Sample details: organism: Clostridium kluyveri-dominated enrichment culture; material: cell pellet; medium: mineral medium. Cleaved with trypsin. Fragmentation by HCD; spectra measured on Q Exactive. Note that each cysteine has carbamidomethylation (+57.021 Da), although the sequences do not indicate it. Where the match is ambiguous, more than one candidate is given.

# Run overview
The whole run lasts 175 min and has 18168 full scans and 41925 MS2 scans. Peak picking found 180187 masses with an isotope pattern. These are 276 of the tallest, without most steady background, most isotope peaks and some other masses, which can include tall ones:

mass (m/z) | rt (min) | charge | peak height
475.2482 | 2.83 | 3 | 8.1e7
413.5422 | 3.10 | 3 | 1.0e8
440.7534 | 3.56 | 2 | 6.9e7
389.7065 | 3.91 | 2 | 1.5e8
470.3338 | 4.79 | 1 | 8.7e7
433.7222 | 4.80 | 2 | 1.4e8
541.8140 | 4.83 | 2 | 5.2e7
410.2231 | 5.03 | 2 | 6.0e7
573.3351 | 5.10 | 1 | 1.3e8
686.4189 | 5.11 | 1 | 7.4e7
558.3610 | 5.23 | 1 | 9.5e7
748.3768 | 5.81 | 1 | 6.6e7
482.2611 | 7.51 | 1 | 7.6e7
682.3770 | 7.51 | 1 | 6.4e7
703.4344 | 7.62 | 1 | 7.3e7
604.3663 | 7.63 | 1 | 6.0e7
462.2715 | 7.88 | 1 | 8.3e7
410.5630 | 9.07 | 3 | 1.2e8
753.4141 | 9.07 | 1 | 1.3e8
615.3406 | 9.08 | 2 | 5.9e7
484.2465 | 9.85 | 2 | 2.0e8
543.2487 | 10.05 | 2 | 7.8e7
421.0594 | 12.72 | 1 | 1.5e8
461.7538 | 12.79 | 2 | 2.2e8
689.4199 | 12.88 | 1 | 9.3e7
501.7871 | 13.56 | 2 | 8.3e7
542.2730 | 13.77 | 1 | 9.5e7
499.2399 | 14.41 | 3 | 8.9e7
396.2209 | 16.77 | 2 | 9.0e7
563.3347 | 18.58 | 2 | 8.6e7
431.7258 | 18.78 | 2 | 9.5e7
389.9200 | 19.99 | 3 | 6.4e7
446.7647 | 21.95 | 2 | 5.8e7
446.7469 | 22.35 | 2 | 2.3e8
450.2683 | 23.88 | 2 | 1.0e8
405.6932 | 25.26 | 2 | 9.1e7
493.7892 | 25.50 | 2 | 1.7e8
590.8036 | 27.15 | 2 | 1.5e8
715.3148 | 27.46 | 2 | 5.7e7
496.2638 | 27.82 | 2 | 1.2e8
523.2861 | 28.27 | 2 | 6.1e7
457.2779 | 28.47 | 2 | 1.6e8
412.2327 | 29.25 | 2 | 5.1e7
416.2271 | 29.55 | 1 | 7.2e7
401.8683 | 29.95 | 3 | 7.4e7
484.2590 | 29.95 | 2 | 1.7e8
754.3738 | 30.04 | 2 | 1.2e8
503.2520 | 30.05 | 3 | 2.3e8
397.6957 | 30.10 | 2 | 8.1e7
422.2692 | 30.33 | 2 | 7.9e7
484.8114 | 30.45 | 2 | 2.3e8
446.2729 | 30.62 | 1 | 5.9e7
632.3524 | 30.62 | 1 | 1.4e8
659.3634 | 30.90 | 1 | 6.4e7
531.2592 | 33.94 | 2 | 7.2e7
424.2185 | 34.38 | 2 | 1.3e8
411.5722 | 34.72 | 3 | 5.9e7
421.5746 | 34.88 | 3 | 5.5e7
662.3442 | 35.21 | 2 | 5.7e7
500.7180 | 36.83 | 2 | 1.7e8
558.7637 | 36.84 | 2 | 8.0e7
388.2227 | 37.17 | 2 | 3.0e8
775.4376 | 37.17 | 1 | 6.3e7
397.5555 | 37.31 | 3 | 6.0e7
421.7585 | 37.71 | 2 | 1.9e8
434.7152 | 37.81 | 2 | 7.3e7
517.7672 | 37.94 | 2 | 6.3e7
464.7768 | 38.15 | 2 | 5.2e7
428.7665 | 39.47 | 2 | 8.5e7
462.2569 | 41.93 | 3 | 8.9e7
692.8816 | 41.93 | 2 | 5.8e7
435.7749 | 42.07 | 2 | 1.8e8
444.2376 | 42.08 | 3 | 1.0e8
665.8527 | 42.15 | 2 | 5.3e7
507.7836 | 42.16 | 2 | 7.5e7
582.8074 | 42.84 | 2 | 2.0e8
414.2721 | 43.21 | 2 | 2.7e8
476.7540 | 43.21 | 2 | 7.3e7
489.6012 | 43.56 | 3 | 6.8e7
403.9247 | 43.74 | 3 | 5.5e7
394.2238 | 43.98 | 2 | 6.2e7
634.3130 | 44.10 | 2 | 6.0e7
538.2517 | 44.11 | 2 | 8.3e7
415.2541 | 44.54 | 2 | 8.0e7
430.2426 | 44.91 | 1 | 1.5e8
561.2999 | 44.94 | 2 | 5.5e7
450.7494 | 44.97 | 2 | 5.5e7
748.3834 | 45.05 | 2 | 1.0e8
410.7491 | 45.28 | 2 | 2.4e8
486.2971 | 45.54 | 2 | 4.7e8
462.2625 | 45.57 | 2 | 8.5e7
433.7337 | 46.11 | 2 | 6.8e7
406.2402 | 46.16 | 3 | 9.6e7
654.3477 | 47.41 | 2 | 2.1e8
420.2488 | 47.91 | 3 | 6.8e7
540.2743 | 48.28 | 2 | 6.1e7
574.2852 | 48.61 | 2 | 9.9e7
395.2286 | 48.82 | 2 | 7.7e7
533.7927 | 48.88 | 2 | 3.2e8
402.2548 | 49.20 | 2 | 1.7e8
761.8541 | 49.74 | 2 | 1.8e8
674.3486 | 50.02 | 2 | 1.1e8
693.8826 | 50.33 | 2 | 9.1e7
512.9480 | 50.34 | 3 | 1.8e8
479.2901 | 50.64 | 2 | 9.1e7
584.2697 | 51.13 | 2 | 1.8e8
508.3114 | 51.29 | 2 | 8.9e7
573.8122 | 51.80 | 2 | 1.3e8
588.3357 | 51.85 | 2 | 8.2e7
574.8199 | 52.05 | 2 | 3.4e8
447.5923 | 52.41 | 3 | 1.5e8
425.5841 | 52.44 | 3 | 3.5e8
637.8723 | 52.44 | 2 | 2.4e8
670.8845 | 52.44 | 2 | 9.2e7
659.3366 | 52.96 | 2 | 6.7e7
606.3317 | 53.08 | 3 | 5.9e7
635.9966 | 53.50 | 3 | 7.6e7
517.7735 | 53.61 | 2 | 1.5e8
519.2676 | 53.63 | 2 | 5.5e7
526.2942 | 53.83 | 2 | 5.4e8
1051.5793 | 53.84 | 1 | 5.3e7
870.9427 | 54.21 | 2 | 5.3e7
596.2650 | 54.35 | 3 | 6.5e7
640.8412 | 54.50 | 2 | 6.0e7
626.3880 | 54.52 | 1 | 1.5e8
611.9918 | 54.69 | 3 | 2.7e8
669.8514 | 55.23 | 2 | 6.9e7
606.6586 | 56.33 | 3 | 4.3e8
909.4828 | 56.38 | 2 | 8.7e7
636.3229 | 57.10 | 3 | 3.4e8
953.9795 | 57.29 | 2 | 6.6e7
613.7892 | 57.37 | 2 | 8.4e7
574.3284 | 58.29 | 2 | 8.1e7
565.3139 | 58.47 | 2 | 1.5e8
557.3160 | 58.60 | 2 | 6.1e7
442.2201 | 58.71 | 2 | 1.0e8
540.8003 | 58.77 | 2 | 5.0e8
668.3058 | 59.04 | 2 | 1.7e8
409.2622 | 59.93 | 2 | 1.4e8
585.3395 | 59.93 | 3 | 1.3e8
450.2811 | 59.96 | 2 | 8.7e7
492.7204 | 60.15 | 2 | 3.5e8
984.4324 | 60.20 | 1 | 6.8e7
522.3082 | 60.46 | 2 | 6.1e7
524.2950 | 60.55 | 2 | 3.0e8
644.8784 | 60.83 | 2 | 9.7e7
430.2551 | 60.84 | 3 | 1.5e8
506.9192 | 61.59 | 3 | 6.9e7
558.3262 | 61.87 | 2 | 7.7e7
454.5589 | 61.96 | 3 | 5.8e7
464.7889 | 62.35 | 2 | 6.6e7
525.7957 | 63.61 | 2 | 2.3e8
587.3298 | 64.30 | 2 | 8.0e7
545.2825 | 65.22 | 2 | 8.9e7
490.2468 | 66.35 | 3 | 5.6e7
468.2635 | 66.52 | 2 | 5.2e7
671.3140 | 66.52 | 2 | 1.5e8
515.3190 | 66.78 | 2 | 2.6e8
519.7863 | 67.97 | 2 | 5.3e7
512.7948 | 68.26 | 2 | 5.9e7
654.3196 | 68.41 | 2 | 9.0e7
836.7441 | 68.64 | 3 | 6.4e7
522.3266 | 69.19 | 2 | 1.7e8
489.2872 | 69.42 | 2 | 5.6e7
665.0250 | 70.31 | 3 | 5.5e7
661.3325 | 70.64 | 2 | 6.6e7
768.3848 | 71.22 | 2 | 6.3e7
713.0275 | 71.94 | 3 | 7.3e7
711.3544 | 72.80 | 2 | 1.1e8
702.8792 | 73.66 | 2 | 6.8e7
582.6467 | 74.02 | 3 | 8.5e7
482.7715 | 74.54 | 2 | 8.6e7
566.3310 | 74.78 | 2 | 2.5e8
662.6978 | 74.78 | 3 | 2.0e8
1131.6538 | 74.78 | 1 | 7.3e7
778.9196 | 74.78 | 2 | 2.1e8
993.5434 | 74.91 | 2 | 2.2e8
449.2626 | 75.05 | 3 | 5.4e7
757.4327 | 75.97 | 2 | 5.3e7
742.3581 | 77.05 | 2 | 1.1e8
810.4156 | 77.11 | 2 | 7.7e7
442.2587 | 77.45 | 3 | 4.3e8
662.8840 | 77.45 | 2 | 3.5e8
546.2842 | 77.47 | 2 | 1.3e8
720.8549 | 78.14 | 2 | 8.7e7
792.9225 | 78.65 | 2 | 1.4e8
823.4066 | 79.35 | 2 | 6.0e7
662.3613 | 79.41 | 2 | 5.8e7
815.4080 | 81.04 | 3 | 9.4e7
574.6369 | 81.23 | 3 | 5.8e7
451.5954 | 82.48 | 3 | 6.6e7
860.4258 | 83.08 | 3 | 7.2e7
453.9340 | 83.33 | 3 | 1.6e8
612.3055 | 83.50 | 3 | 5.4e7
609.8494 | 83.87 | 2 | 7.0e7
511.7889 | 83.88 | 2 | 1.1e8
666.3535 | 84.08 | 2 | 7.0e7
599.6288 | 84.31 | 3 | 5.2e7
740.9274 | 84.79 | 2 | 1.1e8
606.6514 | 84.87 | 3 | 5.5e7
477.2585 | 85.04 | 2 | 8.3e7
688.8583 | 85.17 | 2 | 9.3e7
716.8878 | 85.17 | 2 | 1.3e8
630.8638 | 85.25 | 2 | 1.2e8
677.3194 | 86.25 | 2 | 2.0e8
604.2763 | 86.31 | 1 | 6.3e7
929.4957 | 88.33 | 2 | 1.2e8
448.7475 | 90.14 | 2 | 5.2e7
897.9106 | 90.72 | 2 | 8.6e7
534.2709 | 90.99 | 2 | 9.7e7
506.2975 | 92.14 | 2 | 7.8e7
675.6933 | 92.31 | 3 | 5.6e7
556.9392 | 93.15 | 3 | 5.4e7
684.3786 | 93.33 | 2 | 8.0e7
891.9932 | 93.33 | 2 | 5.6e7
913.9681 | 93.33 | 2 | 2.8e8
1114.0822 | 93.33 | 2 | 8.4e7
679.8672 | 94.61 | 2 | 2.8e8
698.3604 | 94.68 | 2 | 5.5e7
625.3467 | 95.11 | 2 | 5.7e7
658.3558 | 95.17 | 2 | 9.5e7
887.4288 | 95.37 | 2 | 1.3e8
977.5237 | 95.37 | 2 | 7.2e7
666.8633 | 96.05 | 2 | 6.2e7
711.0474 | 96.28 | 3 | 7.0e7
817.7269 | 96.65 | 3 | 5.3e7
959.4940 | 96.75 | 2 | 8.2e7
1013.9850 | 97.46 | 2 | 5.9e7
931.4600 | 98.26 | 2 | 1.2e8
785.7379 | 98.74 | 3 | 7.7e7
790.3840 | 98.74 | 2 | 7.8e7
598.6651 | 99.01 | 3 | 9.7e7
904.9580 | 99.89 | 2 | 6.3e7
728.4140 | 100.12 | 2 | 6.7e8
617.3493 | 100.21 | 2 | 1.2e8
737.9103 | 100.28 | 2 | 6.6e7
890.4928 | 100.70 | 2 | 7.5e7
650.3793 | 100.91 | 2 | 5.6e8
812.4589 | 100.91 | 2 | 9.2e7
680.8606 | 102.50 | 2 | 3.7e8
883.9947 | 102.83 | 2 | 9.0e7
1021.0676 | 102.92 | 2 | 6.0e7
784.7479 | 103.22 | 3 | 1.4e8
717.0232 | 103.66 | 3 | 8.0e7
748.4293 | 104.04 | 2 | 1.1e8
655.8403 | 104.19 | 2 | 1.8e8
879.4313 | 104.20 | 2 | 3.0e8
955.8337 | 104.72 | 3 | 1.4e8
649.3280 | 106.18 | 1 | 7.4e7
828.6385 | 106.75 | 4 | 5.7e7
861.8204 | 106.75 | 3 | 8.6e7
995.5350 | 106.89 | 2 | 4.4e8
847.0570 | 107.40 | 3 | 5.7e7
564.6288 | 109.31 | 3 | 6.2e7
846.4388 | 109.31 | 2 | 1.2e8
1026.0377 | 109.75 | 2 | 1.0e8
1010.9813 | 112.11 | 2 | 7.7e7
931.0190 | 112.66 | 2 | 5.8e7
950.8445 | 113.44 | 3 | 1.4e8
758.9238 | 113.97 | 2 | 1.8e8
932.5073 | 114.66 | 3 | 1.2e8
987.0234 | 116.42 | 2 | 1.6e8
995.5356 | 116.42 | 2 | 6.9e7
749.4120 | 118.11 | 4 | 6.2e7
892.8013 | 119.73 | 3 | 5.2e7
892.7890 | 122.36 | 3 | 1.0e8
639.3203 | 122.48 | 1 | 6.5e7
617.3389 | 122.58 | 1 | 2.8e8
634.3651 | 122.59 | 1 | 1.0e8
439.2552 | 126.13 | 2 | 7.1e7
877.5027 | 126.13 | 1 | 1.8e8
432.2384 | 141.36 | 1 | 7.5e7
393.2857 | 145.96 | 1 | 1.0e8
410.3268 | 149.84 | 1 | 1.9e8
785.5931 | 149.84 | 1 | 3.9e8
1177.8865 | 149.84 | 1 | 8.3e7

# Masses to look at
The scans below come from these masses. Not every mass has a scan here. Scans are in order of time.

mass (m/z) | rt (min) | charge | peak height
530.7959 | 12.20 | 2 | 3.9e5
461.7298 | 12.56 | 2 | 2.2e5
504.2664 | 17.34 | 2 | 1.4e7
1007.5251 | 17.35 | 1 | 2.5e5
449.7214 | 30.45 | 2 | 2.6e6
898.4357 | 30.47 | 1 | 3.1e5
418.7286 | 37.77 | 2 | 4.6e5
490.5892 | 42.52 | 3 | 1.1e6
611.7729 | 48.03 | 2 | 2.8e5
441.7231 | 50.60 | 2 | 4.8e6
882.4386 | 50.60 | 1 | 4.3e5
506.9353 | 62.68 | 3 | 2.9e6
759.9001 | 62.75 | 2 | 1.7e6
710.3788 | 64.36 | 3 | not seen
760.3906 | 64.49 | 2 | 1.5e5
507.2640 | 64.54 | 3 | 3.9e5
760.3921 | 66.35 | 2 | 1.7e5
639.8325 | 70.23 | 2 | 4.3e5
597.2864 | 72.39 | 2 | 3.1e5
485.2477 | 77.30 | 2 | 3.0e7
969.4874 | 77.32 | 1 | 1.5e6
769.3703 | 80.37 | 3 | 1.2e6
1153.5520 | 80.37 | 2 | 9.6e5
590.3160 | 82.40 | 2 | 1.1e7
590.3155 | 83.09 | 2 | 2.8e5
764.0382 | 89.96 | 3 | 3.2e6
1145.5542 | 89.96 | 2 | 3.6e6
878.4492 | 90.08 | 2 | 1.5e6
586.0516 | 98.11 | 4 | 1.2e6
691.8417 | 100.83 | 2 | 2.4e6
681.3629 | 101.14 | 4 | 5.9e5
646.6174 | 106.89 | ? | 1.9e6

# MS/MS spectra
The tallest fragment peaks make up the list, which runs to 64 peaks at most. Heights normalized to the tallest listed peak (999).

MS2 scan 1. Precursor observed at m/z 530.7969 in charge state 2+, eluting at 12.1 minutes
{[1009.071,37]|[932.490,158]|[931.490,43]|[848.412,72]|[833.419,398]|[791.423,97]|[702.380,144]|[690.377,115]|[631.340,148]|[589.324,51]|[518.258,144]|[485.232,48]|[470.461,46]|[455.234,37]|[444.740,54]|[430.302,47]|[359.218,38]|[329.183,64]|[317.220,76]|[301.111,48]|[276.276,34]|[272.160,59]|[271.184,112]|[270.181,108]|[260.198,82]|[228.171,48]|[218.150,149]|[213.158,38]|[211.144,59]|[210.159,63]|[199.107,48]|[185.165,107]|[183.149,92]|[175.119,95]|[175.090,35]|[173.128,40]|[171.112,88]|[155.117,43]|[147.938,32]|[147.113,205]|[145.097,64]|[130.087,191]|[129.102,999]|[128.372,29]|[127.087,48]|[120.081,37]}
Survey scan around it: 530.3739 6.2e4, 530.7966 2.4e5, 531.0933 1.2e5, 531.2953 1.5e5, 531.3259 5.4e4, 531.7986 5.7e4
Putative peptide: KVMAIGNEAK (99%)
Peak annotations: y(1)+ 147.113, y(2)+ 218.150, y(5)+ 518.258, y(6)+ 631.340, y(7)+ 702.380, y(8)+ 833.419, y(9)+ 932.490, b(2)+ 228.171, y(1)-H2O+ 129.102, y(1)-NH3+ 130.087, y(3)-H2O+ 329.183, b(2)-H2O+ 210.159, b(2)-NH3+ 211.144

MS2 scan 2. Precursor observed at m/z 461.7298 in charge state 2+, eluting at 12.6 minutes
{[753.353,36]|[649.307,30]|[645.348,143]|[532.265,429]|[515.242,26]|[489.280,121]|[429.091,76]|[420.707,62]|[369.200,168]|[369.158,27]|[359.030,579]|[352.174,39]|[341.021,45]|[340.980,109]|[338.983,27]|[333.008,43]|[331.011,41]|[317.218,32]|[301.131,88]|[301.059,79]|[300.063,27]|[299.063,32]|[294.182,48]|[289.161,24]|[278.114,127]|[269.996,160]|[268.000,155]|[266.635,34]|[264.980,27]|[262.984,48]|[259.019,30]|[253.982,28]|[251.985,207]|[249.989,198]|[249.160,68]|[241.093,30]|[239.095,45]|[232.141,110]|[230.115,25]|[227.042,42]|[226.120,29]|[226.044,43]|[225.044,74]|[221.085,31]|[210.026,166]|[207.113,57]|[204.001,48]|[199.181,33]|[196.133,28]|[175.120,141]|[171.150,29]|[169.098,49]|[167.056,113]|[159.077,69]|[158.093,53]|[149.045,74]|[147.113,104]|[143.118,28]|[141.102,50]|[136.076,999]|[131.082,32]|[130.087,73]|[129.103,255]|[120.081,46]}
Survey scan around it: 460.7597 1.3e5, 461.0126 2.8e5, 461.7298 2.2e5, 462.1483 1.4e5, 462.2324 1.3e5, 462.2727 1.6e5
Putative peptide: GGYIYHGR (98%)
Peak annotations: y(1)+ 175.120, y(2)+ 232.141, y(3)+ 369.200, y(4)+ 532.265, y(4)++ 266.635, y(5)+ 645.348, b(3)+ 278.114, y(1)-NH3+ 158.093, y(3)-NH3+ 352.174, y(4)-NH3+ 515.242, imm(Y) 136.076

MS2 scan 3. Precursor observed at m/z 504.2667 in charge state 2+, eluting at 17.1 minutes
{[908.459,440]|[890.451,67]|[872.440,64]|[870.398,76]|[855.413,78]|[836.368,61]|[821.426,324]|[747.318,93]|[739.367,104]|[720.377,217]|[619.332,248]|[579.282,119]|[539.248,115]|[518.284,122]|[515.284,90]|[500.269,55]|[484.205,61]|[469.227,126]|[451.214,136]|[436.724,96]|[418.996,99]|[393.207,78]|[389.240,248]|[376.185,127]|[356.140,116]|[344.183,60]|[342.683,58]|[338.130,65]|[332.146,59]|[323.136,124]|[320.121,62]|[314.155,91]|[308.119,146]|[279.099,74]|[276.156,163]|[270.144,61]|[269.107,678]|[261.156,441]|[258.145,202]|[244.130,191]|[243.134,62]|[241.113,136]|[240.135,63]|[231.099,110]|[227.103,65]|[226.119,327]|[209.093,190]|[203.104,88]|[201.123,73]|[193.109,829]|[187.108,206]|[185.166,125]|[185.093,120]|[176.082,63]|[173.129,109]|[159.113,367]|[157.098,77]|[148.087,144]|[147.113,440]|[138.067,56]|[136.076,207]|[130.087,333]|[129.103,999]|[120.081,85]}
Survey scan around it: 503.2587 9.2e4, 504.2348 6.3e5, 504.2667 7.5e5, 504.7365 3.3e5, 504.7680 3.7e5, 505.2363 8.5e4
Putative peptide: VSTTTELEK (99%)
Peak annotations: y(1)+ 147.113, y(2)+ 276.156, y(3)+ 389.240, y(4)+ 518.284, y(5)+ 619.332, y(6)+ 720.377, y(7)+ 821.426, y(8)+ 908.459, b(2)+ 187.108, y(1)-H2O+ 129.103, y(1)-NH3+ 130.087, y(2)-H2O+ 258.145, y(4)-H2O+ 500.269, y(8)-H2O+ 890.451, b(3)-H2O+ 270.144, a(2)+ 159.113, int TTE 332.146, int TEL 344.183
Likely co-fragmented peptide: HMSLYDNK, charge 2, m/z 504.23; its peaks: y(2)+ 261.156, b(2)+ 269.107, b(3)+ 356.140, y(3)+ 376.185, b(4)+ 469.227, y(4)+ 539.248, y(6)+ 739.367, b(6)+ 747.318

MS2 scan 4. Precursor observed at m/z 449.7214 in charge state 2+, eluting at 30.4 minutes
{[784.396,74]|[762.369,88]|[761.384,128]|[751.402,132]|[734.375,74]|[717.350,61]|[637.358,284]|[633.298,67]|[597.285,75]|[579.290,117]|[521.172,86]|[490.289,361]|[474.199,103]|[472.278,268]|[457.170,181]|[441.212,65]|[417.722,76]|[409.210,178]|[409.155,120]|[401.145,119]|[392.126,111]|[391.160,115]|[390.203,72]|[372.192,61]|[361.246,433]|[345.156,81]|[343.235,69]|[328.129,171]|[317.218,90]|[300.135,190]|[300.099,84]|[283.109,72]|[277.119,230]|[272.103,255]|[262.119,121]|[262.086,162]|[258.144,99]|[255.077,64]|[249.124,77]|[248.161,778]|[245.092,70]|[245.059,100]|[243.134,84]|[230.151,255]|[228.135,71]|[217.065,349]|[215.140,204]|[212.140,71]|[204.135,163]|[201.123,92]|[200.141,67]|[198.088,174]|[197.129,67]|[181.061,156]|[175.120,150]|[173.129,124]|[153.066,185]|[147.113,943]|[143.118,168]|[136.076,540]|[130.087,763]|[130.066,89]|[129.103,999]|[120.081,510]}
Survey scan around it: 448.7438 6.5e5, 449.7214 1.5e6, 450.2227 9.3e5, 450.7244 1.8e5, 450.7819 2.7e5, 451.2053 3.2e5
Putative peptide: M(+15.99)NFELTK (99%)
Peak annotations: y(1)+ 147.113, y(2)+ 248.161, y(3)+ 361.246, y(4)+ 490.289, y(5)+ 637.358, y(6)+ 751.402, b(2)+ 262.086, b(3)+ 409.155, y(1)-H2O+ 129.103, y(1)-NH3+ 130.087, y(2)-H2O+ 230.151, y(3)-H2O+ 343.235, y(4)-H2O+ 472.278, y(6)-NH3+ 734.375, b(2)-CH4SO+ 198.088, b(2)-NH3+ 245.059, b(3)-CH4SO+ 345.156, b(3)-NH3+ 392.126, b(4)-CH4SO+ 474.199, b(4)-NH3+ 521.172, p-CH4SO++ 417.722, p-NH3++ 441.212, int LT-H2O 197.129, int LT 215.140, int EL 243.134, int FE-CO 249.124, int NF 262.119, int FE 277.119, int FEL-H2O 372.192, int FEL 390.203, int NFE 391.160, imm(F) 120.081

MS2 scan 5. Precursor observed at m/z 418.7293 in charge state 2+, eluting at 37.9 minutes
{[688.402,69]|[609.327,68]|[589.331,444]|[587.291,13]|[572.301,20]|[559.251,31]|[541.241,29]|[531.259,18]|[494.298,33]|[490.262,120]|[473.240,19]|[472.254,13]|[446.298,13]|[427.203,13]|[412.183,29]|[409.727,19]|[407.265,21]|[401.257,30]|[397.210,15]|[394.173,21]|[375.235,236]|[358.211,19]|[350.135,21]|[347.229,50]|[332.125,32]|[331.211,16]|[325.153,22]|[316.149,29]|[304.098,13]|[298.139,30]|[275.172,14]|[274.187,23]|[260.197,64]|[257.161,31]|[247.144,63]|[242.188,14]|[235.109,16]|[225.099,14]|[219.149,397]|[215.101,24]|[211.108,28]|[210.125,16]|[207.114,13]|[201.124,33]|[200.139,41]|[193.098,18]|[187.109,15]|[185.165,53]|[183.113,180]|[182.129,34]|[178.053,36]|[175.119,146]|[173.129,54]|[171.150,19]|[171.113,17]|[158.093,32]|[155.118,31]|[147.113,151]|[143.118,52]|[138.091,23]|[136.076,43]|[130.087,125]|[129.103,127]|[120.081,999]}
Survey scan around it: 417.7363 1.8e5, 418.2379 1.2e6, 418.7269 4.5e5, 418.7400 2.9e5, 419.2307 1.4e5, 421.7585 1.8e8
Putative peptide: QVDSFLK (99%)
Peak annotations: y(1)+ 147.113, y(2)+ 260.197, y(3)+ 407.265, y(4)+ 494.298, y(5)+ 609.327, y(1)-H2O+ 129.103, y(1)-NH3+ 130.087, y(2)-H2O+ 242.188, b(2)-H2O+ 210.125, b(2)-NH3+ 211.108, b(3)-H2O+ 325.153, b(4)-H2O+ 412.183, b(5)-H2O+ 559.251, a(2)+ 200.139, p-H2O++ 409.727, int DSF-H2O 332.125, int DSF 350.135, imm(F) 120.081

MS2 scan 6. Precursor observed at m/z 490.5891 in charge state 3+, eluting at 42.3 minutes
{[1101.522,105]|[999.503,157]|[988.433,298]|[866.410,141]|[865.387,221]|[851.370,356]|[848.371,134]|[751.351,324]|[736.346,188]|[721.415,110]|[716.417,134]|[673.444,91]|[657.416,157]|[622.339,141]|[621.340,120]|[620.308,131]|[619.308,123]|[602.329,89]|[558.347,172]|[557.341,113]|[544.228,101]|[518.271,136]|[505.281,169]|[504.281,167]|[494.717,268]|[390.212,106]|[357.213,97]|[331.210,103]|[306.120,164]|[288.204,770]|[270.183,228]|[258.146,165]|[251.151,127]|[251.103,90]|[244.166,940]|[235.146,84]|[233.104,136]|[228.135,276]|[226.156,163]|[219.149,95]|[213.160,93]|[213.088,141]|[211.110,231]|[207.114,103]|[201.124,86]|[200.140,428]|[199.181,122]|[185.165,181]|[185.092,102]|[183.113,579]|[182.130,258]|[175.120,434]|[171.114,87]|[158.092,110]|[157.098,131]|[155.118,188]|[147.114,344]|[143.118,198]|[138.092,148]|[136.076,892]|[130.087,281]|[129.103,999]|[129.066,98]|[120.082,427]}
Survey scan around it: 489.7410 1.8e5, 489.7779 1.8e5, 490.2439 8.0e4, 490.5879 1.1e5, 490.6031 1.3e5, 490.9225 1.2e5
Putative peptide: VGVILHDMSQSQR (98%)
Peak annotations: y(1)+ 175.120, y(3)+ 390.212, y(4)+ 518.271, y(6)+ 736.346, y(7)+ 851.370, y(8)+ 988.433, y(8)++ 494.717, y(9)+ 1101.522, b(2)+ 157.098, y(1)-NH3+ 158.092, b(7)-H2O+ 716.417, a(2)+ 129.103, int GVI 270.183

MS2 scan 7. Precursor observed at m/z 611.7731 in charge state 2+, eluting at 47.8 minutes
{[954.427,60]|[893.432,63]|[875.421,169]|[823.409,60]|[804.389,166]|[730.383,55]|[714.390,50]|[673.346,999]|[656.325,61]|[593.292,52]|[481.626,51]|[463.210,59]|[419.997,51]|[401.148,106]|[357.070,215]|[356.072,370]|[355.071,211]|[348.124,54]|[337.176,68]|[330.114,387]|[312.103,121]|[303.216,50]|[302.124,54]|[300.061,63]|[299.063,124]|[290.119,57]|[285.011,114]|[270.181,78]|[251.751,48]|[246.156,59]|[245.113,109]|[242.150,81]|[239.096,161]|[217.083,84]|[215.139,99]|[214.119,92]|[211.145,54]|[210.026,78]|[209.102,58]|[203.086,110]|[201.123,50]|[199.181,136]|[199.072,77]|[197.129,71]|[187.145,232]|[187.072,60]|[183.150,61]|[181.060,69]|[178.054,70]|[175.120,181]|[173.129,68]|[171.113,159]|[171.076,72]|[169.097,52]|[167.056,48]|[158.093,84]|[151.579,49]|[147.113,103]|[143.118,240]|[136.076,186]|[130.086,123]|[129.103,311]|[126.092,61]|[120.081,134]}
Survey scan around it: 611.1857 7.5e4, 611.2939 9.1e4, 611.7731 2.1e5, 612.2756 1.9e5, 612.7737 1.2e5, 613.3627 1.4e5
Putative peptide: ESMAMPIQCR (99%)
Peak annotations: y(1)+ 175.120, y(3)+ 463.210, y(5)+ 673.346, y(5)++ 337.176, y(6)+ 804.389, y(7)+ 875.421, b(2)+ 217.083, b(3)+ 348.124, y(1)-NH3+ 158.093, y(5)-NH3+ 656.325, b(2)-H2O+ 199.072, b(3)-H2O+ 330.114, b(4)-H2O+ 401.148, int SMA 290.119

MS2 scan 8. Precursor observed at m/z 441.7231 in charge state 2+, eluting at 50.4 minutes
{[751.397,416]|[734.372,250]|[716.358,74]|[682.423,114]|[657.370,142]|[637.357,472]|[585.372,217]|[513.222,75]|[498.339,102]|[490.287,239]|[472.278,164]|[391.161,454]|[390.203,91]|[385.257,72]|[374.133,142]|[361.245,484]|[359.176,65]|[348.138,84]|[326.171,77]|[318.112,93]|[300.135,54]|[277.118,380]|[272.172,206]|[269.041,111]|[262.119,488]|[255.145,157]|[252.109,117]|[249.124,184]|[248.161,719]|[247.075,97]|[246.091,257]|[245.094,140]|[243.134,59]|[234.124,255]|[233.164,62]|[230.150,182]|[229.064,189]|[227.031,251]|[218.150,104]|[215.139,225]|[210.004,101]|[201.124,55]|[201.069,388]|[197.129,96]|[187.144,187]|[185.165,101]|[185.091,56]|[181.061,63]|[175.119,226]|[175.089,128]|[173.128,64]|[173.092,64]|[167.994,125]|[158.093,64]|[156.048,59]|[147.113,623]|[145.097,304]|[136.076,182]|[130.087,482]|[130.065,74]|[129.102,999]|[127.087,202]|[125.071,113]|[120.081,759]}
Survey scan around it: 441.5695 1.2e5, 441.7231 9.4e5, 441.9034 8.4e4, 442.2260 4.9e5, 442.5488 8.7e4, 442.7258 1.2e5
Relative to scan 4, this peptide measures about 16.00 Da lighter. Recurring here: that scan's y(1)+, y(2)+, y(3)+, y(4)+, y(5)+ and y(6)+. Moved by the same mass: that scan's b(2)+ to 246.091.
Putative peptide: MNFELTK (99%)
Peak annotations: y(1)+ 147.113, y(2)+ 248.161, y(3)+ 361.245, y(4)+ 490.287, y(5)+ 637.357, y(6)+ 751.397, b(2)+ 246.091, y(1)-H2O+ 129.102, y(1)-NH3+ 130.087, y(2)-H2O+ 230.150, y(4)-H2O+ 472.278, y(6)-NH3+ 734.372, b(2)-NH3+ 229.064, int FEL 390.203, int NFE 391.161, imm(F) 120.081

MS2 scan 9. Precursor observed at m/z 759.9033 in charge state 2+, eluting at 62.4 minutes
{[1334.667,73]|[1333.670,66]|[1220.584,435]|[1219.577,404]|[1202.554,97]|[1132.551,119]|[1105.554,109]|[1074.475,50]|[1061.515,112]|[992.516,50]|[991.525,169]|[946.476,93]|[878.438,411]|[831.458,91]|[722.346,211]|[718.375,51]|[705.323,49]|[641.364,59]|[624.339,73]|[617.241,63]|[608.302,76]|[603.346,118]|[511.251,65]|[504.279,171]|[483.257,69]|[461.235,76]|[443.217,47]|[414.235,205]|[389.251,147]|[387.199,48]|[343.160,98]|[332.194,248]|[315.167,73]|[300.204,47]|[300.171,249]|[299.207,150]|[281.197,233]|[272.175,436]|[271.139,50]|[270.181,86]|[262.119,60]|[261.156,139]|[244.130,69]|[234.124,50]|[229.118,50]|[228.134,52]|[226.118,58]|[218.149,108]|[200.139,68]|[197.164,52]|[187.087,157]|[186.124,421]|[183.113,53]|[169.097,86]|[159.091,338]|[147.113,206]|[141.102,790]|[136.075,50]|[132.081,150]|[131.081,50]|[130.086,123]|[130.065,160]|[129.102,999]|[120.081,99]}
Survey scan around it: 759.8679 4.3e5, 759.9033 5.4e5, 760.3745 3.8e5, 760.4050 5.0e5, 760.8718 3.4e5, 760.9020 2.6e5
Putative peptide: GKLDNLGVNFENAK (90%)
Peak annotations: y(1)+ 147.113, y(2)+ 218.149, y(3)+ 332.194, y(4)+ 461.235, y(5)+ 608.302, y(6)+ 722.346, y(8)+ 878.438, y(9)+ 991.525, y(10)+ 1105.554, y(11)+ 1220.584, y(12)+ 1333.670, b(2)+ 186.124, b(3)+ 299.207, b(4)+ 414.235, b(6)+ 641.364, y(1)-H2O+ 129.102, y(1)-NH3+ 130.086, y(2)-H2O+ 200.139, y(3)-NH3+ 315.167, y(6)-NH3+ 705.323, b(2)-NH3+ 169.097, b(3)-H2O+ 281.197, b(5)-NH3+ 511.251, b(6)-NH3+ 624.339, int LGV 270.181, int GVN 271.139, int LDN 343.160, imm(F) 120.081, y(12)+ isotope 1334.667
Likely co-fragmented peptide: IWSADDLDVDKNK, charge 2, m/z 759.87; its peaks: y(2)+ 261.156, b(2)+ 300.171, b(3)+ 387.199, y(3)+ 389.251, y(4)+ 504.279, y(5)+ 603.346, y(6)+ 718.375, y(7)+ 831.458, y(8)+ 946.476, y(9)+ 1061.515, y(10)+ 1132.551, y(11)+ 1219.577

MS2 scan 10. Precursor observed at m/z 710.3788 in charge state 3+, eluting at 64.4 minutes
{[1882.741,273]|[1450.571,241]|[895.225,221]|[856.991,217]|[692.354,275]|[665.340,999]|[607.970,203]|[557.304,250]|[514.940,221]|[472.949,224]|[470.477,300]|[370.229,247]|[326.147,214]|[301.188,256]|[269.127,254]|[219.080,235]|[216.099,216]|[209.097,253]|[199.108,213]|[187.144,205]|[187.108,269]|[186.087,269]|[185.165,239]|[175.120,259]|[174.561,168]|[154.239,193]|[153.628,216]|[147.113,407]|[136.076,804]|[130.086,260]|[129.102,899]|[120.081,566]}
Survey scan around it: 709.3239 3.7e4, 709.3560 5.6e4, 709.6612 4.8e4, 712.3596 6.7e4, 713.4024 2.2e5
Putative peptide: no confident match

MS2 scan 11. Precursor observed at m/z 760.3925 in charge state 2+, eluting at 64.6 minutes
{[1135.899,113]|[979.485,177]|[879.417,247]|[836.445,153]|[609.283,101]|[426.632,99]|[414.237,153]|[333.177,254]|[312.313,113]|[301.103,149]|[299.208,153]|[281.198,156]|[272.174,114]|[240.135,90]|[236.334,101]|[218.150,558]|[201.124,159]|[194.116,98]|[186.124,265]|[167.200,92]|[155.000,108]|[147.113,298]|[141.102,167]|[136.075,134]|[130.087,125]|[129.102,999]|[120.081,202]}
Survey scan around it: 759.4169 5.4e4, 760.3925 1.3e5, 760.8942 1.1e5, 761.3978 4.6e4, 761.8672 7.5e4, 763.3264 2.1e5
Relative to scan 9, the neutral mass is about 0.98 Da heavier. The peaks in common include scan 9's b(2)+, b(3)+, b(4)+, y(1)+ and y(2)+. Moved by the same mass: scan 9's y(3)+ to 333.177, y(5)+ to 609.283, y(8)+ to 879.417.
Putative peptide: GKLDNLGVNFEN(+0.98)AK (99%)
Peak annotations: y(1)+ 147.113, y(2)+ 218.150, y(3)+ 333.177, y(5)+ 609.283, y(8)+ 879.417, b(2)+ 186.124, b(3)+ 299.208, b(4)+ 414.237, y(1)-H2O+ 129.102, y(1)-NH3+ 130.087, y(2)-NH3+ 201.124, b(3)-H2O+ 281.198, imm(F) 120.081

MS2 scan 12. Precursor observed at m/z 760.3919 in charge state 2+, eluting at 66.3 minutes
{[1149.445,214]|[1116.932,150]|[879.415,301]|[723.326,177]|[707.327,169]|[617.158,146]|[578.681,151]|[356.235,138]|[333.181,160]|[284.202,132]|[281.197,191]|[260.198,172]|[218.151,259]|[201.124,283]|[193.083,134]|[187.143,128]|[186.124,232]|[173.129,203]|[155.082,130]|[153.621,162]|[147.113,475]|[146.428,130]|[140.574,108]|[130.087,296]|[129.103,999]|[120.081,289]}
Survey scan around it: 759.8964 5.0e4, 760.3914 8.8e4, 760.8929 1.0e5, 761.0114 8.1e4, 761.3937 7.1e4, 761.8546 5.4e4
The same precursor as scan 11, but 2 min later. Shared peaks include that scan's b(2)+, y(1)+, y(2)+, y(3)+ and y(8)+.
Putative peptide: GKLDNLGVNFEN(+0.98)AK (85%)
Peak annotations: y(1)+ 147.113, y(2)+ 218.151, y(3)+ 333.181, y(6)+ 723.326, y(8)+ 879.415, b(2)+ 186.124, y(1)-H2O+ 129.103, y(1)-NH3+ 130.087, y(2)-NH3+ 201.124, b(3)-H2O+ 281.197, imm(F) 120.081

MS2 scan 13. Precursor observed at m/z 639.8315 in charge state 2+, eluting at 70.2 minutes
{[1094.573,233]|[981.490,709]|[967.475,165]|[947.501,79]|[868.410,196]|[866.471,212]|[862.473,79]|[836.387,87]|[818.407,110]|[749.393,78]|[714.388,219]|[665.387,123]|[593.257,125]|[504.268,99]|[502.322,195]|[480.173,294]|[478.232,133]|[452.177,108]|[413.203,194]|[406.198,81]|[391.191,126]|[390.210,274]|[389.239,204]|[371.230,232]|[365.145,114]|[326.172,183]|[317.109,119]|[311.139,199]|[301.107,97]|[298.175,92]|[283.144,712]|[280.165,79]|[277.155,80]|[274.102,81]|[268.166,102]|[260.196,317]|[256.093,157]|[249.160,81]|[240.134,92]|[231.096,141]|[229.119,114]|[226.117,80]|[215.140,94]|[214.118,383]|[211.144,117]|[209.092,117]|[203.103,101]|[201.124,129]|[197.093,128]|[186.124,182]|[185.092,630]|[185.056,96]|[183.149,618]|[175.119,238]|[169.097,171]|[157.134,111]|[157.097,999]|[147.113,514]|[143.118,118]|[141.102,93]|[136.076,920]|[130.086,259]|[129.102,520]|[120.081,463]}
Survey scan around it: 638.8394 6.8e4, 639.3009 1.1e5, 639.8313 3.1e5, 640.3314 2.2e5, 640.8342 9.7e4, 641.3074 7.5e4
Putative peptide: SPIDSNYIEIK (99%)
Peak annotations: y(1)+ 147.113, y(2)+ 260.196, y(3)+ 389.239, y(4)+ 502.322, y(5)+ 665.387, y(8)+ 981.490, y(9)+ 1094.573, b(2)+ 185.092, b(3)+ 298.175, b(4)+ 413.203, y(1)-H2O+ 129.102, y(1)-NH3+ 130.086, y(3)-H2O+ 371.230, b(3)-H2O+ 280.165, a(2)+ 157.097, int PI-CO 183.149, int ID-CO 201.124, int PI 211.144, int ID 229.119, int YI-CO 249.160, int YI 277.155, int DSN 317.109, int PID 326.172, int SNY 365.145, int YIE 406.198, int SNYI 478.232, int DSNY 480.173, imm(Y) 136.076

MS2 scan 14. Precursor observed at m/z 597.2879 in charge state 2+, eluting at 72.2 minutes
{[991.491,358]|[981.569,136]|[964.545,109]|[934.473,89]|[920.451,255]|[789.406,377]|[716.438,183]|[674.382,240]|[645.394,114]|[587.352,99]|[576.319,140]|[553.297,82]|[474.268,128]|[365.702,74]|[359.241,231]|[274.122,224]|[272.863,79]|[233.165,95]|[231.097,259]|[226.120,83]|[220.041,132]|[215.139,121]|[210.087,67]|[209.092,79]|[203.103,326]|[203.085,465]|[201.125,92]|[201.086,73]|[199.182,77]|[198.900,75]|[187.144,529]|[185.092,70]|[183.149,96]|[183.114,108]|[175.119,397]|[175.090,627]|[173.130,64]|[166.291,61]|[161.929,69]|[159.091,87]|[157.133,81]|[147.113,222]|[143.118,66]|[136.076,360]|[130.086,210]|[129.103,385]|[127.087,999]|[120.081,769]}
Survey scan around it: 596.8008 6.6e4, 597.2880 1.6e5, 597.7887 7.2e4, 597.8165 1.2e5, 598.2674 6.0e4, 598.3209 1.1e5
Putative peptide: AMAMDSLDIAR (99%)
Peak annotations: y(1)+ 175.119, y(3)+ 359.241, y(4)+ 474.268, y(5)+ 587.352, y(6)+ 674.382, y(7)+ 789.406, y(8)+ 920.451, y(9)+ 991.491, b(2)+ 203.085, b(3)+ 274.122, a(2)+ 175.090

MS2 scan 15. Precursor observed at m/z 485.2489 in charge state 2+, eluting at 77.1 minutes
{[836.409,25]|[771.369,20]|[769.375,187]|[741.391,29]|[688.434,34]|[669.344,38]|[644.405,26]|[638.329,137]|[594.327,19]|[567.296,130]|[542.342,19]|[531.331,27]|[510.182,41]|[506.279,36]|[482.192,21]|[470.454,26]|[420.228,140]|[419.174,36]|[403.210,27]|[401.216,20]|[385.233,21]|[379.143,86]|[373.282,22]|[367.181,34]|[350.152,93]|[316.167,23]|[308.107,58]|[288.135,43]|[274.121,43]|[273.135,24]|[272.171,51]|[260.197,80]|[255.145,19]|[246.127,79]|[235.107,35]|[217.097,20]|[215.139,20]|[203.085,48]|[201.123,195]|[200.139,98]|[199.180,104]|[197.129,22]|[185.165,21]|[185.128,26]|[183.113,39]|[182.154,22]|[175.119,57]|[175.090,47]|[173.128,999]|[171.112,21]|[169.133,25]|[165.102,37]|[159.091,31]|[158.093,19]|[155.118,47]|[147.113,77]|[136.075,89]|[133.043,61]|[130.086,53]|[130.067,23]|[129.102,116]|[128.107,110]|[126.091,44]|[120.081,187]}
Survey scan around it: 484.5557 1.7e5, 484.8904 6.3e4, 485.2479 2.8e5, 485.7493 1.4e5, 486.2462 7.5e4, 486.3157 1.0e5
Putative peptide: SIMAFCLK (99%)
Peak annotations: y(1)+ 147.113, y(2)+ 260.197, y(3)+ 420.228, y(4)+ 567.296, y(5)+ 638.329, y(6)+ 769.375, b(2)+ 201.123, y(1)-H2O+ 129.102, y(1)-NH3+ 130.086, b(2)-H2O+ 183.113, a(2)+ 173.128, int MA-CO 175.090, int MA 203.085, int CL-CO 246.127, int CL 274.121, int FC 308.107, int IMA 316.167, int MAF 350.152, int AFC 379.143, int MAFC 510.182, imm(F) 120.081, imm(C(cam)) 133.043

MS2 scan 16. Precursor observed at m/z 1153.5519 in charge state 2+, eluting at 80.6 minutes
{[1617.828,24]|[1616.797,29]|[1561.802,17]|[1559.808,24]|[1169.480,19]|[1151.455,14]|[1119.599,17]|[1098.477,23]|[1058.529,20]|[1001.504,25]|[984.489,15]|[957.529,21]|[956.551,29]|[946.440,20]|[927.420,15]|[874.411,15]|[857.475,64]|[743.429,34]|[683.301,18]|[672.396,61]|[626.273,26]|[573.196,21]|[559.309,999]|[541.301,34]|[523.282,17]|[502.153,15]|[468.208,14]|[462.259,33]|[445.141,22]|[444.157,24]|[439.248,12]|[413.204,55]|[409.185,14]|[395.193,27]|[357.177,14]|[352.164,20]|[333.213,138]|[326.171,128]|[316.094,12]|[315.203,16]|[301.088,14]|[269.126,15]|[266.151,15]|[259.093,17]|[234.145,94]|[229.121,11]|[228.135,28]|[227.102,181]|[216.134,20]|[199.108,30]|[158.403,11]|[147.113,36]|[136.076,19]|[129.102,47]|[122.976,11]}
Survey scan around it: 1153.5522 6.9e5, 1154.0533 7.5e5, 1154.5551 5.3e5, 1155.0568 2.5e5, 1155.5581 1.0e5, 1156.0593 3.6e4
Putative peptide: AGVEEGM(+15.99)GPGGGTAYVNAIPEVSK (99%)
Peak annotations: y(1)+ 147.113, y(2)+ 234.145, y(3)+ 333.213, y(4)+ 462.259, y(5)+ 559.309, y(6)+ 672.396, y(7)+ 743.429, y(8)+ 857.475, y(9)+ 956.551, y(10)+ 1119.599, y(16)+ 1559.808, b(3)+ 228.135, b(4)+ 357.177, y(1)-H2O+ 129.102, y(2)-H2O+ 216.134, y(3)-H2O+ 315.203, y(5)-H2O+ 541.301, b(5)-H2O+ 468.208, b(8)-CH4SO+ 683.301, b(14)-H2O+ 1169.480, int PE-CO 199.108, int PE 227.102, int VE 229.121, int EE 259.093, int GPGG 269.126, int PEV 326.171, int PEVS 413.204, imm(Y) 136.076

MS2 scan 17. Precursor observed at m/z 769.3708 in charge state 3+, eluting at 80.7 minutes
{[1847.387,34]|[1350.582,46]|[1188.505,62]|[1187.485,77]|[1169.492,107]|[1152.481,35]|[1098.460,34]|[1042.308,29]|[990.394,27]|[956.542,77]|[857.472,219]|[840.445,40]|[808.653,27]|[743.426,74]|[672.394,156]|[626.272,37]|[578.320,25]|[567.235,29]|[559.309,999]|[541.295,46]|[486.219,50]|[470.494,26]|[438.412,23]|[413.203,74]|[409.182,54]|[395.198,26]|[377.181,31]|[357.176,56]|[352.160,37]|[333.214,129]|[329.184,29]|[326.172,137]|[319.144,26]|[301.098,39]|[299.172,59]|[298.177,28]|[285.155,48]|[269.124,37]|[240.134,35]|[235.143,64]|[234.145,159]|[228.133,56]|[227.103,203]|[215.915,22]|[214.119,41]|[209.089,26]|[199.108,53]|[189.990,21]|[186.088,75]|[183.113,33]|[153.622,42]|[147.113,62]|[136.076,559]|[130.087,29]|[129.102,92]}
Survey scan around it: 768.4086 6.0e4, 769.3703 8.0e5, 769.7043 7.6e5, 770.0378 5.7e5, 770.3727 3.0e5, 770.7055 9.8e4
Same neutral mass as scan 16, at another charge and at about the same time. The peaks in common include that scan's y(1)+, y(2)+, y(3)+, y(5)+, y(6)+, y(7)+, y(8)+ and y(9)+.
Putative peptide: AGVEEGM(+15.99)GPGGGTAYVNAIPEVSK (95%)
Peak annotations: y(1)+ 147.113, y(2)+ 234.145, y(3)+ 333.214, y(5)+ 559.309, y(6)+ 672.394, y(7)+ 743.426, y(8)+ 857.472, y(9)+ 956.542, b(3)+ 228.133, b(4)+ 357.176, b(5)+ 486.219, b(14)+ 1187.485, y(1)-H2O+ 129.102, y(1)-NH3+ 130.087, y(5)-H2O+ 541.295, y(8)-NH3+ 840.445, b(13)-H2O+ 1098.460, b(14)-H2O+ 1169.492, a(4)+ 329.184, int NA 186.088, int PE-CO 199.108, int VN 214.119, int PE 227.103, int GPGG 269.124, int VNA 285.155, int NAI 299.172, int PEV 326.172, int YVN 377.181, int PEVS 413.203, imm(Y) 136.076

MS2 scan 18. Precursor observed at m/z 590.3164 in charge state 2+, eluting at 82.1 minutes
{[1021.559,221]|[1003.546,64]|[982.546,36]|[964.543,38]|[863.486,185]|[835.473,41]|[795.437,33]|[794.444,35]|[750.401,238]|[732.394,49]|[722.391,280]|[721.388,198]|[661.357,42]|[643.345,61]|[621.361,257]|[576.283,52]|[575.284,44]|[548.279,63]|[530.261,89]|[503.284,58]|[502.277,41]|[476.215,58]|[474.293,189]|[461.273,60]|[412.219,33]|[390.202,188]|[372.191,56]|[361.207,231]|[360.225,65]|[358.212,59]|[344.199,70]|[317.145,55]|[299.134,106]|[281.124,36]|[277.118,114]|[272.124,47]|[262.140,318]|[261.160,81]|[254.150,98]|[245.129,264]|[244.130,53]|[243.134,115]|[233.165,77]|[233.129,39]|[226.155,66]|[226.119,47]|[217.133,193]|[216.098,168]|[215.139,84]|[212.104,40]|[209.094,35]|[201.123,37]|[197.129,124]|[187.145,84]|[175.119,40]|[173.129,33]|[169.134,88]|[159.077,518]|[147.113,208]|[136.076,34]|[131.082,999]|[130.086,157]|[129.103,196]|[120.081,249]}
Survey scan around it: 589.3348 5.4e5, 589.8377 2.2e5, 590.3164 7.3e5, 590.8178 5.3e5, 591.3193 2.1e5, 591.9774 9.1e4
Putative peptide: SAGTLEFLVDK (99%)
Peak annotations: y(1)+ 147.113, y(2)+ 262.140, y(3)+ 361.207, y(4)+ 474.293, y(5)+ 621.361, y(6)+ 750.401, y(7)+ 863.486, y(8)+ 964.543, y(9)+ 1021.559, b(2)+ 159.077, b(3)+ 216.098, b(4)+ 317.145, y(1)-H2O+ 129.103, y(1)-NH3+ 130.086, y(2)-H2O+ 244.130, y(6)-H2O+ 732.394, y(9)-H2O+ 1003.546, y(9)-H2O++ 502.277, b(4)-H2O+ 299.134, b(5)-H2O+ 412.219, a(2)+ 131.082, int TL-CO 187.145, int TL-H2O 197.129, int TL 215.139, int FL-CO 233.165, int LE 243.134, int FL 261.160, int EF 277.118, int LEF-H2O 372.191, int LEF 390.202, int LEFL 503.284, imm(F) 120.081

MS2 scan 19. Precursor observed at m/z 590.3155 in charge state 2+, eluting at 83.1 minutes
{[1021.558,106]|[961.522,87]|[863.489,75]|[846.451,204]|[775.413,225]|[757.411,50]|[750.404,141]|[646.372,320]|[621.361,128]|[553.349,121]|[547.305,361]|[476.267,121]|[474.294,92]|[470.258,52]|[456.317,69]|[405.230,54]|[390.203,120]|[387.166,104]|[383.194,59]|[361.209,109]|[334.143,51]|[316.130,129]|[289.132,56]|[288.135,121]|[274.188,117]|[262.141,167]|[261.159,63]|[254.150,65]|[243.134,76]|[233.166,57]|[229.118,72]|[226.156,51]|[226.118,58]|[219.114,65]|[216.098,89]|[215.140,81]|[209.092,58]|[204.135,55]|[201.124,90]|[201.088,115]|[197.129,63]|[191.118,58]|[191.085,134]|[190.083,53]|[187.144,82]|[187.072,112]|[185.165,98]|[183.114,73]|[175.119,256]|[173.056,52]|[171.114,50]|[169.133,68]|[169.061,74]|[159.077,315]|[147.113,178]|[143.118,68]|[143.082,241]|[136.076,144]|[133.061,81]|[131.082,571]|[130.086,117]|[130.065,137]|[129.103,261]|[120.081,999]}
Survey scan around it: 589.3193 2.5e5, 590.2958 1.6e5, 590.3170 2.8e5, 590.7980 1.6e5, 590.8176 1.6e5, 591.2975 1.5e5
The same precursor as scan 18. Shared peaks include that scan's y(1)+, y(2)+, y(3)+, y(4)+, y(5)+, y(6)+, y(7)+ and y(9)+.
Putative peptide: SAGTLEFLVDK (99%)
Peak annotations: y(1)+ 147.113, y(2)+ 262.141, y(3)+ 361.209, y(4)+ 474.294, y(5)+ 621.361, y(6)+ 750.404, y(7)+ 863.489, y(9)+ 1021.558, b(2)+ 159.077, b(3)+ 216.098, y(1)-H2O+ 129.103, y(1)-NH3+ 130.086, a(2)+ 131.082, int LEF 390.203, imm(F) 120.081

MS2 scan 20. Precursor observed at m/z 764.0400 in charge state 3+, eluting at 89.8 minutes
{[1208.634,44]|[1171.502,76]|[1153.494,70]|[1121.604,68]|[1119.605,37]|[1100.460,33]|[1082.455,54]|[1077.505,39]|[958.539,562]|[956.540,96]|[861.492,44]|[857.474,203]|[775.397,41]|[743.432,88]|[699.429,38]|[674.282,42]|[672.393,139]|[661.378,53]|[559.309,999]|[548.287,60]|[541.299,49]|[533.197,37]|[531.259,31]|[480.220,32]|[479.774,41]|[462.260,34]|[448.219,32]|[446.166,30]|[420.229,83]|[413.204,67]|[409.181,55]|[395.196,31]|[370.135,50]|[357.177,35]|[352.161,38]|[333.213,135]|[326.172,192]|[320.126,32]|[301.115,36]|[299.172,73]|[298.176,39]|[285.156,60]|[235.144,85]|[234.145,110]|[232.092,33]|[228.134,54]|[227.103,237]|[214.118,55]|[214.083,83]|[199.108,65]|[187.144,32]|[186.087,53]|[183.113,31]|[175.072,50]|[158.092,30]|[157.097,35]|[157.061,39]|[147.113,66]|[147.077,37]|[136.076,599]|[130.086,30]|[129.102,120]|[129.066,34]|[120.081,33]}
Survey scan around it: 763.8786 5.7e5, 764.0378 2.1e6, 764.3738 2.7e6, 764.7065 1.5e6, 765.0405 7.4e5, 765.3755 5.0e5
Relative to scan 16, the neutral mass is about 15.99 Da lighter. The peaks in common include that scan's y(3)+, y(4)+, y(5)+, y(6)+, y(7)+, y(8)+, y(9)+ and y(10)+.
Putative peptide: AGVEEGMGPGGGTAYVNAIPEVSK (99%)
Peak annotations: y(1)+ 147.113, y(2)+ 234.145, y(3)+ 333.213, y(4)+ 462.260, y(5)+ 559.309, y(6)+ 672.393, y(7)+ 743.432, y(8)+ 857.474, y(9)+ 956.540, y(10)+ 1119.605, b(2)+ 129.066, b(3)+ 228.134, b(4)+ 357.177, b(7)+ 674.282, b(13)+ 1100.460, b(14)+ 1171.502, y(1)-H2O+ 129.102, y(1)-NH3+ 130.086, y(5)-H2O+ 541.299, b(13)-H2O+ 1082.455, b(14)-H2O+ 1153.494, int GV 157.097, int NA-CO 158.092, int NA 186.087, int PE-CO 199.108, int VN 214.118, int PE 227.103, int VNA 285.156, int NAI 299.172, int PEV 326.172, int PEVS 413.204, int AYVN 448.219, imm(Y) 136.076
Likely co-fragmented peptide: SSGSSYPSLLQCLK, charge 2, m/z 763.88; its peaks: b(2)+ 175.072, b(3)+ 232.092, y(3)+ 420.229, y(4)+ 548.287, y(7)+ 861.492, y(8)+ 958.539, y(9)+ 1121.604, y(10)+ 1208.634

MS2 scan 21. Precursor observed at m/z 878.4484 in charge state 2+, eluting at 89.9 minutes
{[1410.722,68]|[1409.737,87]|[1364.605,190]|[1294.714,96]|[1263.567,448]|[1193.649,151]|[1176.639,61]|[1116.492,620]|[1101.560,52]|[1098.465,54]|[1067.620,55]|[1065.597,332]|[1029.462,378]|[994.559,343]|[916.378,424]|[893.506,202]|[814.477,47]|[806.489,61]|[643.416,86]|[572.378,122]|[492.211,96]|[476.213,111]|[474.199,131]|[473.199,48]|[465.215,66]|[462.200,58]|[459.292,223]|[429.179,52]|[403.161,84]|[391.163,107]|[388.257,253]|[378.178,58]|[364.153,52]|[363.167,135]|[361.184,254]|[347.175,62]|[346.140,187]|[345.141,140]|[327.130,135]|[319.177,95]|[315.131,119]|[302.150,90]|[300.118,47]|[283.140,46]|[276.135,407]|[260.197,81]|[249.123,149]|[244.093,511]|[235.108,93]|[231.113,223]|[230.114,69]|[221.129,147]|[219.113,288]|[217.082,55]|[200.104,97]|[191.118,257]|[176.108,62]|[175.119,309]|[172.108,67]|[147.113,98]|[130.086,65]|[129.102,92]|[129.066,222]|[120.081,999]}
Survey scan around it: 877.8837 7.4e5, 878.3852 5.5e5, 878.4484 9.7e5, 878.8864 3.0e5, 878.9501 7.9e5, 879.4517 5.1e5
Putative peptide: FAGADTQATSYALAGALK (99%)
Peak annotations: y(1)+ 147.113, y(2)+ 260.197, y(4)+ 388.257, y(5)+ 459.292, y(6)+ 572.378, y(7)+ 643.416, y(9)+ 893.506, y(10)+ 994.559, y(11)+ 1065.597, y(12)+ 1193.649, y(13)+ 1294.714, y(14)+ 1409.737, b(2)+ 219.113, b(3)+ 276.135, b(4)+ 347.175, b(5)+ 462.200, y(1)-H2O+ 129.102, y(1)-NH3+ 130.086, y(12)-NH3+ 1176.639, a(2)+ 191.118, a(4)+ 319.177, int AG 129.066, int QA-CO 172.108, int QA 200.104, int DT 217.082, int TQ 230.114, int YA 235.108, int GAD 244.093, int AGAD 315.131, int DTQ-H2O 327.130, int DTQ 345.141, imm(F) 120.081

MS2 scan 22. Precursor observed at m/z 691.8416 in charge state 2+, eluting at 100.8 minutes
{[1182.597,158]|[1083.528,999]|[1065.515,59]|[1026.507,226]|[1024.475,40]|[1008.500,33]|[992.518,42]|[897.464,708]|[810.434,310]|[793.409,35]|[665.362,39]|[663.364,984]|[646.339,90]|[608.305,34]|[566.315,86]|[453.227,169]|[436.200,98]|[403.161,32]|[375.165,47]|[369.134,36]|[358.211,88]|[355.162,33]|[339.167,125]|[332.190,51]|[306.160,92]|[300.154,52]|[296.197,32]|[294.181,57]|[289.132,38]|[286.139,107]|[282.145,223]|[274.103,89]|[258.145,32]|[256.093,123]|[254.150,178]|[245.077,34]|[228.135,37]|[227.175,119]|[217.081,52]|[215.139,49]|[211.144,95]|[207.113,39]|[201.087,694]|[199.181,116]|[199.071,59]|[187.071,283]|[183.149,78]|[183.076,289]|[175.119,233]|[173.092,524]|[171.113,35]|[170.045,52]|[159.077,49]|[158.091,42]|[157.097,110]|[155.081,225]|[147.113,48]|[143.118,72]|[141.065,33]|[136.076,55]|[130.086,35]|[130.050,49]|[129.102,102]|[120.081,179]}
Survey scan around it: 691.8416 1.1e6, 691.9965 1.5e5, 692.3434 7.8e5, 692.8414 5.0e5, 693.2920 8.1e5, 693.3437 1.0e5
Putative peptide: EAVGESFPIFMR (99%)
Peak annotations: y(1)+ 175.119, y(2)+ 306.160, y(3)+ 453.227, y(4)+ 566.315, y(5)+ 663.364, y(6)+ 810.434, y(7)+ 897.464, y(8)+ 1026.507, y(9)+ 1083.528, y(10)+ 1182.597, b(2)+ 201.087, b(3)+ 300.154, y(1)-NH3+ 158.091, y(2)-NH3+ 289.132, y(3)-NH3+ 436.200, y(5)-NH3+ 646.339, y(6)-NH3+ 793.409, y(8)-H2O+ 1008.500, y(9)-H2O+ 1065.515, b(2)-H2O+ 183.076, b(3)-H2O+ 282.145, b(4)-H2O+ 339.167, a(2)+ 173.092, int VG-CO 129.102, int AV-CO 143.118, int VG 157.097, int GE-CO 159.077, int AV 171.113, int PI-CO 183.149, int GE 187.071, int ES-H2O 199.071, int PI 211.144, int ES 217.081, int AVG 228.135, int GES-H2O 256.093, int GES 274.103, int VGE 286.139, int FPI 358.211, imm(F) 120.081

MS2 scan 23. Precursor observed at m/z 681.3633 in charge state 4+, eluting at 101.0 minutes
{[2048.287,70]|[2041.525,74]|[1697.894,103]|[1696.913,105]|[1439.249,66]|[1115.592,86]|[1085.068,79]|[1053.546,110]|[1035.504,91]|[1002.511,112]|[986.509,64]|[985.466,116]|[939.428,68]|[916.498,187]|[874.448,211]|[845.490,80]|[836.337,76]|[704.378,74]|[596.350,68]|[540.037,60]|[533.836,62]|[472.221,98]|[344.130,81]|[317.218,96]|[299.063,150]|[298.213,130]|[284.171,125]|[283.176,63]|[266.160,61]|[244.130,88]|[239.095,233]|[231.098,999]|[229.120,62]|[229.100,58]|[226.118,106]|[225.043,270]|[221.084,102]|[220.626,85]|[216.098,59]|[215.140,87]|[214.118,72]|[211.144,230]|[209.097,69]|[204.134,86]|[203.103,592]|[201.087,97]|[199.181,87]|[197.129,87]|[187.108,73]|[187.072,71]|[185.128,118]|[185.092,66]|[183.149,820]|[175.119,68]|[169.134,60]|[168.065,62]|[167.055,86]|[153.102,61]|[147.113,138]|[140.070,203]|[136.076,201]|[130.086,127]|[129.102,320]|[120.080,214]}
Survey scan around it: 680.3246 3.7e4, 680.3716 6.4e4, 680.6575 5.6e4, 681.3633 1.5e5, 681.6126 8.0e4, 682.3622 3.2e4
Putative peptide: TEIPIPMDKPQVGSILQYDVNVHK selected as M+1 (90%)
Peak annotations: y(1)+ 147.113, y(2)+ 284.171, y(5)+ 596.350, y(7)+ 874.448, y(8)+ 1002.511, y(9)+ 1115.592, y(15)+ 1696.913, b(2)+ 231.098, y(1)-H2O+ 129.102, y(1)-NH3+ 130.086, y(2)-H2O+ 266.160, y(8)-NH3+ 985.466, a(2)+ 203.103, int VGS-H2O 226.118, int VGS 244.130, int PMD 344.130, int PMDK 472.221, imm(Y) 136.076

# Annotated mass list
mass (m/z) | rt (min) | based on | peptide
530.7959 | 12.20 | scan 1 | KVMAIGNEAK
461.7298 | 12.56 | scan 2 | GGYIYHGR
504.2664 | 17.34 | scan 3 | VSTTTELEK
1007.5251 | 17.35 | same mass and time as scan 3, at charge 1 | VSTTTELEK
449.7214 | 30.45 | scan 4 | M(+15.99)NFELTK
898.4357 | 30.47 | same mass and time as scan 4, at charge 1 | M(+15.99)NFELTK
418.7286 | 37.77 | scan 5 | QVDSFLK
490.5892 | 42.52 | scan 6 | VGVILHDMSQSQR
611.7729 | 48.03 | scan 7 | ESMAMPIQCR
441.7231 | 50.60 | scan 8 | MNFELTK
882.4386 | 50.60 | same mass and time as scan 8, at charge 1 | MNFELTK
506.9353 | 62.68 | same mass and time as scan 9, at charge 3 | GKLDNLGVNFENAK
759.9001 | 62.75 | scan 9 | GKLDNLGVNFENAK
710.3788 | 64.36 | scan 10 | unknown
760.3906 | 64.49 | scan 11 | GKLDNLGVNFEN(+0.98)AK
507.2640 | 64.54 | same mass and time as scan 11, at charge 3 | GKLDNLGVNFEN(+0.98)AK
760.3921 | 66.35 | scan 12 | GKLDNLGVNFEN(+0.98)AK
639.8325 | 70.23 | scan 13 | SPIDSNYIEIK
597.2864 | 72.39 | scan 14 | AMAMDSLDIAR
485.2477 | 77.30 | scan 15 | SIMAFCLK
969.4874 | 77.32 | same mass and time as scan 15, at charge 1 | SIMAFCLK
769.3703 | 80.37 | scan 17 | AGVEEGM(+15.99)GPGGGTAYVNAIPEVSK
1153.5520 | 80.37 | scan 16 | AGVEEGM(+15.99)GPGGGTAYVNAIPEVSK
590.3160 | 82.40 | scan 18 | SAGTLEFLVDK
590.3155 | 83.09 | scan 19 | SAGTLEFLVDK
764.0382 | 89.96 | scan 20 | AGVEEGMGPGGGTAYVNAIPEVSK
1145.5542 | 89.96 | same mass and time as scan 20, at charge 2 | AGVEEGMGPGGGTAYVNAIPEVSK
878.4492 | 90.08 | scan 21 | FAGADTQATSYALAGALK
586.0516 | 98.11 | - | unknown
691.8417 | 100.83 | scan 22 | EAVGESFPIFMR
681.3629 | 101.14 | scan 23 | TEIPIPMDKPQVGSILQYDVNVHK selected as M+1
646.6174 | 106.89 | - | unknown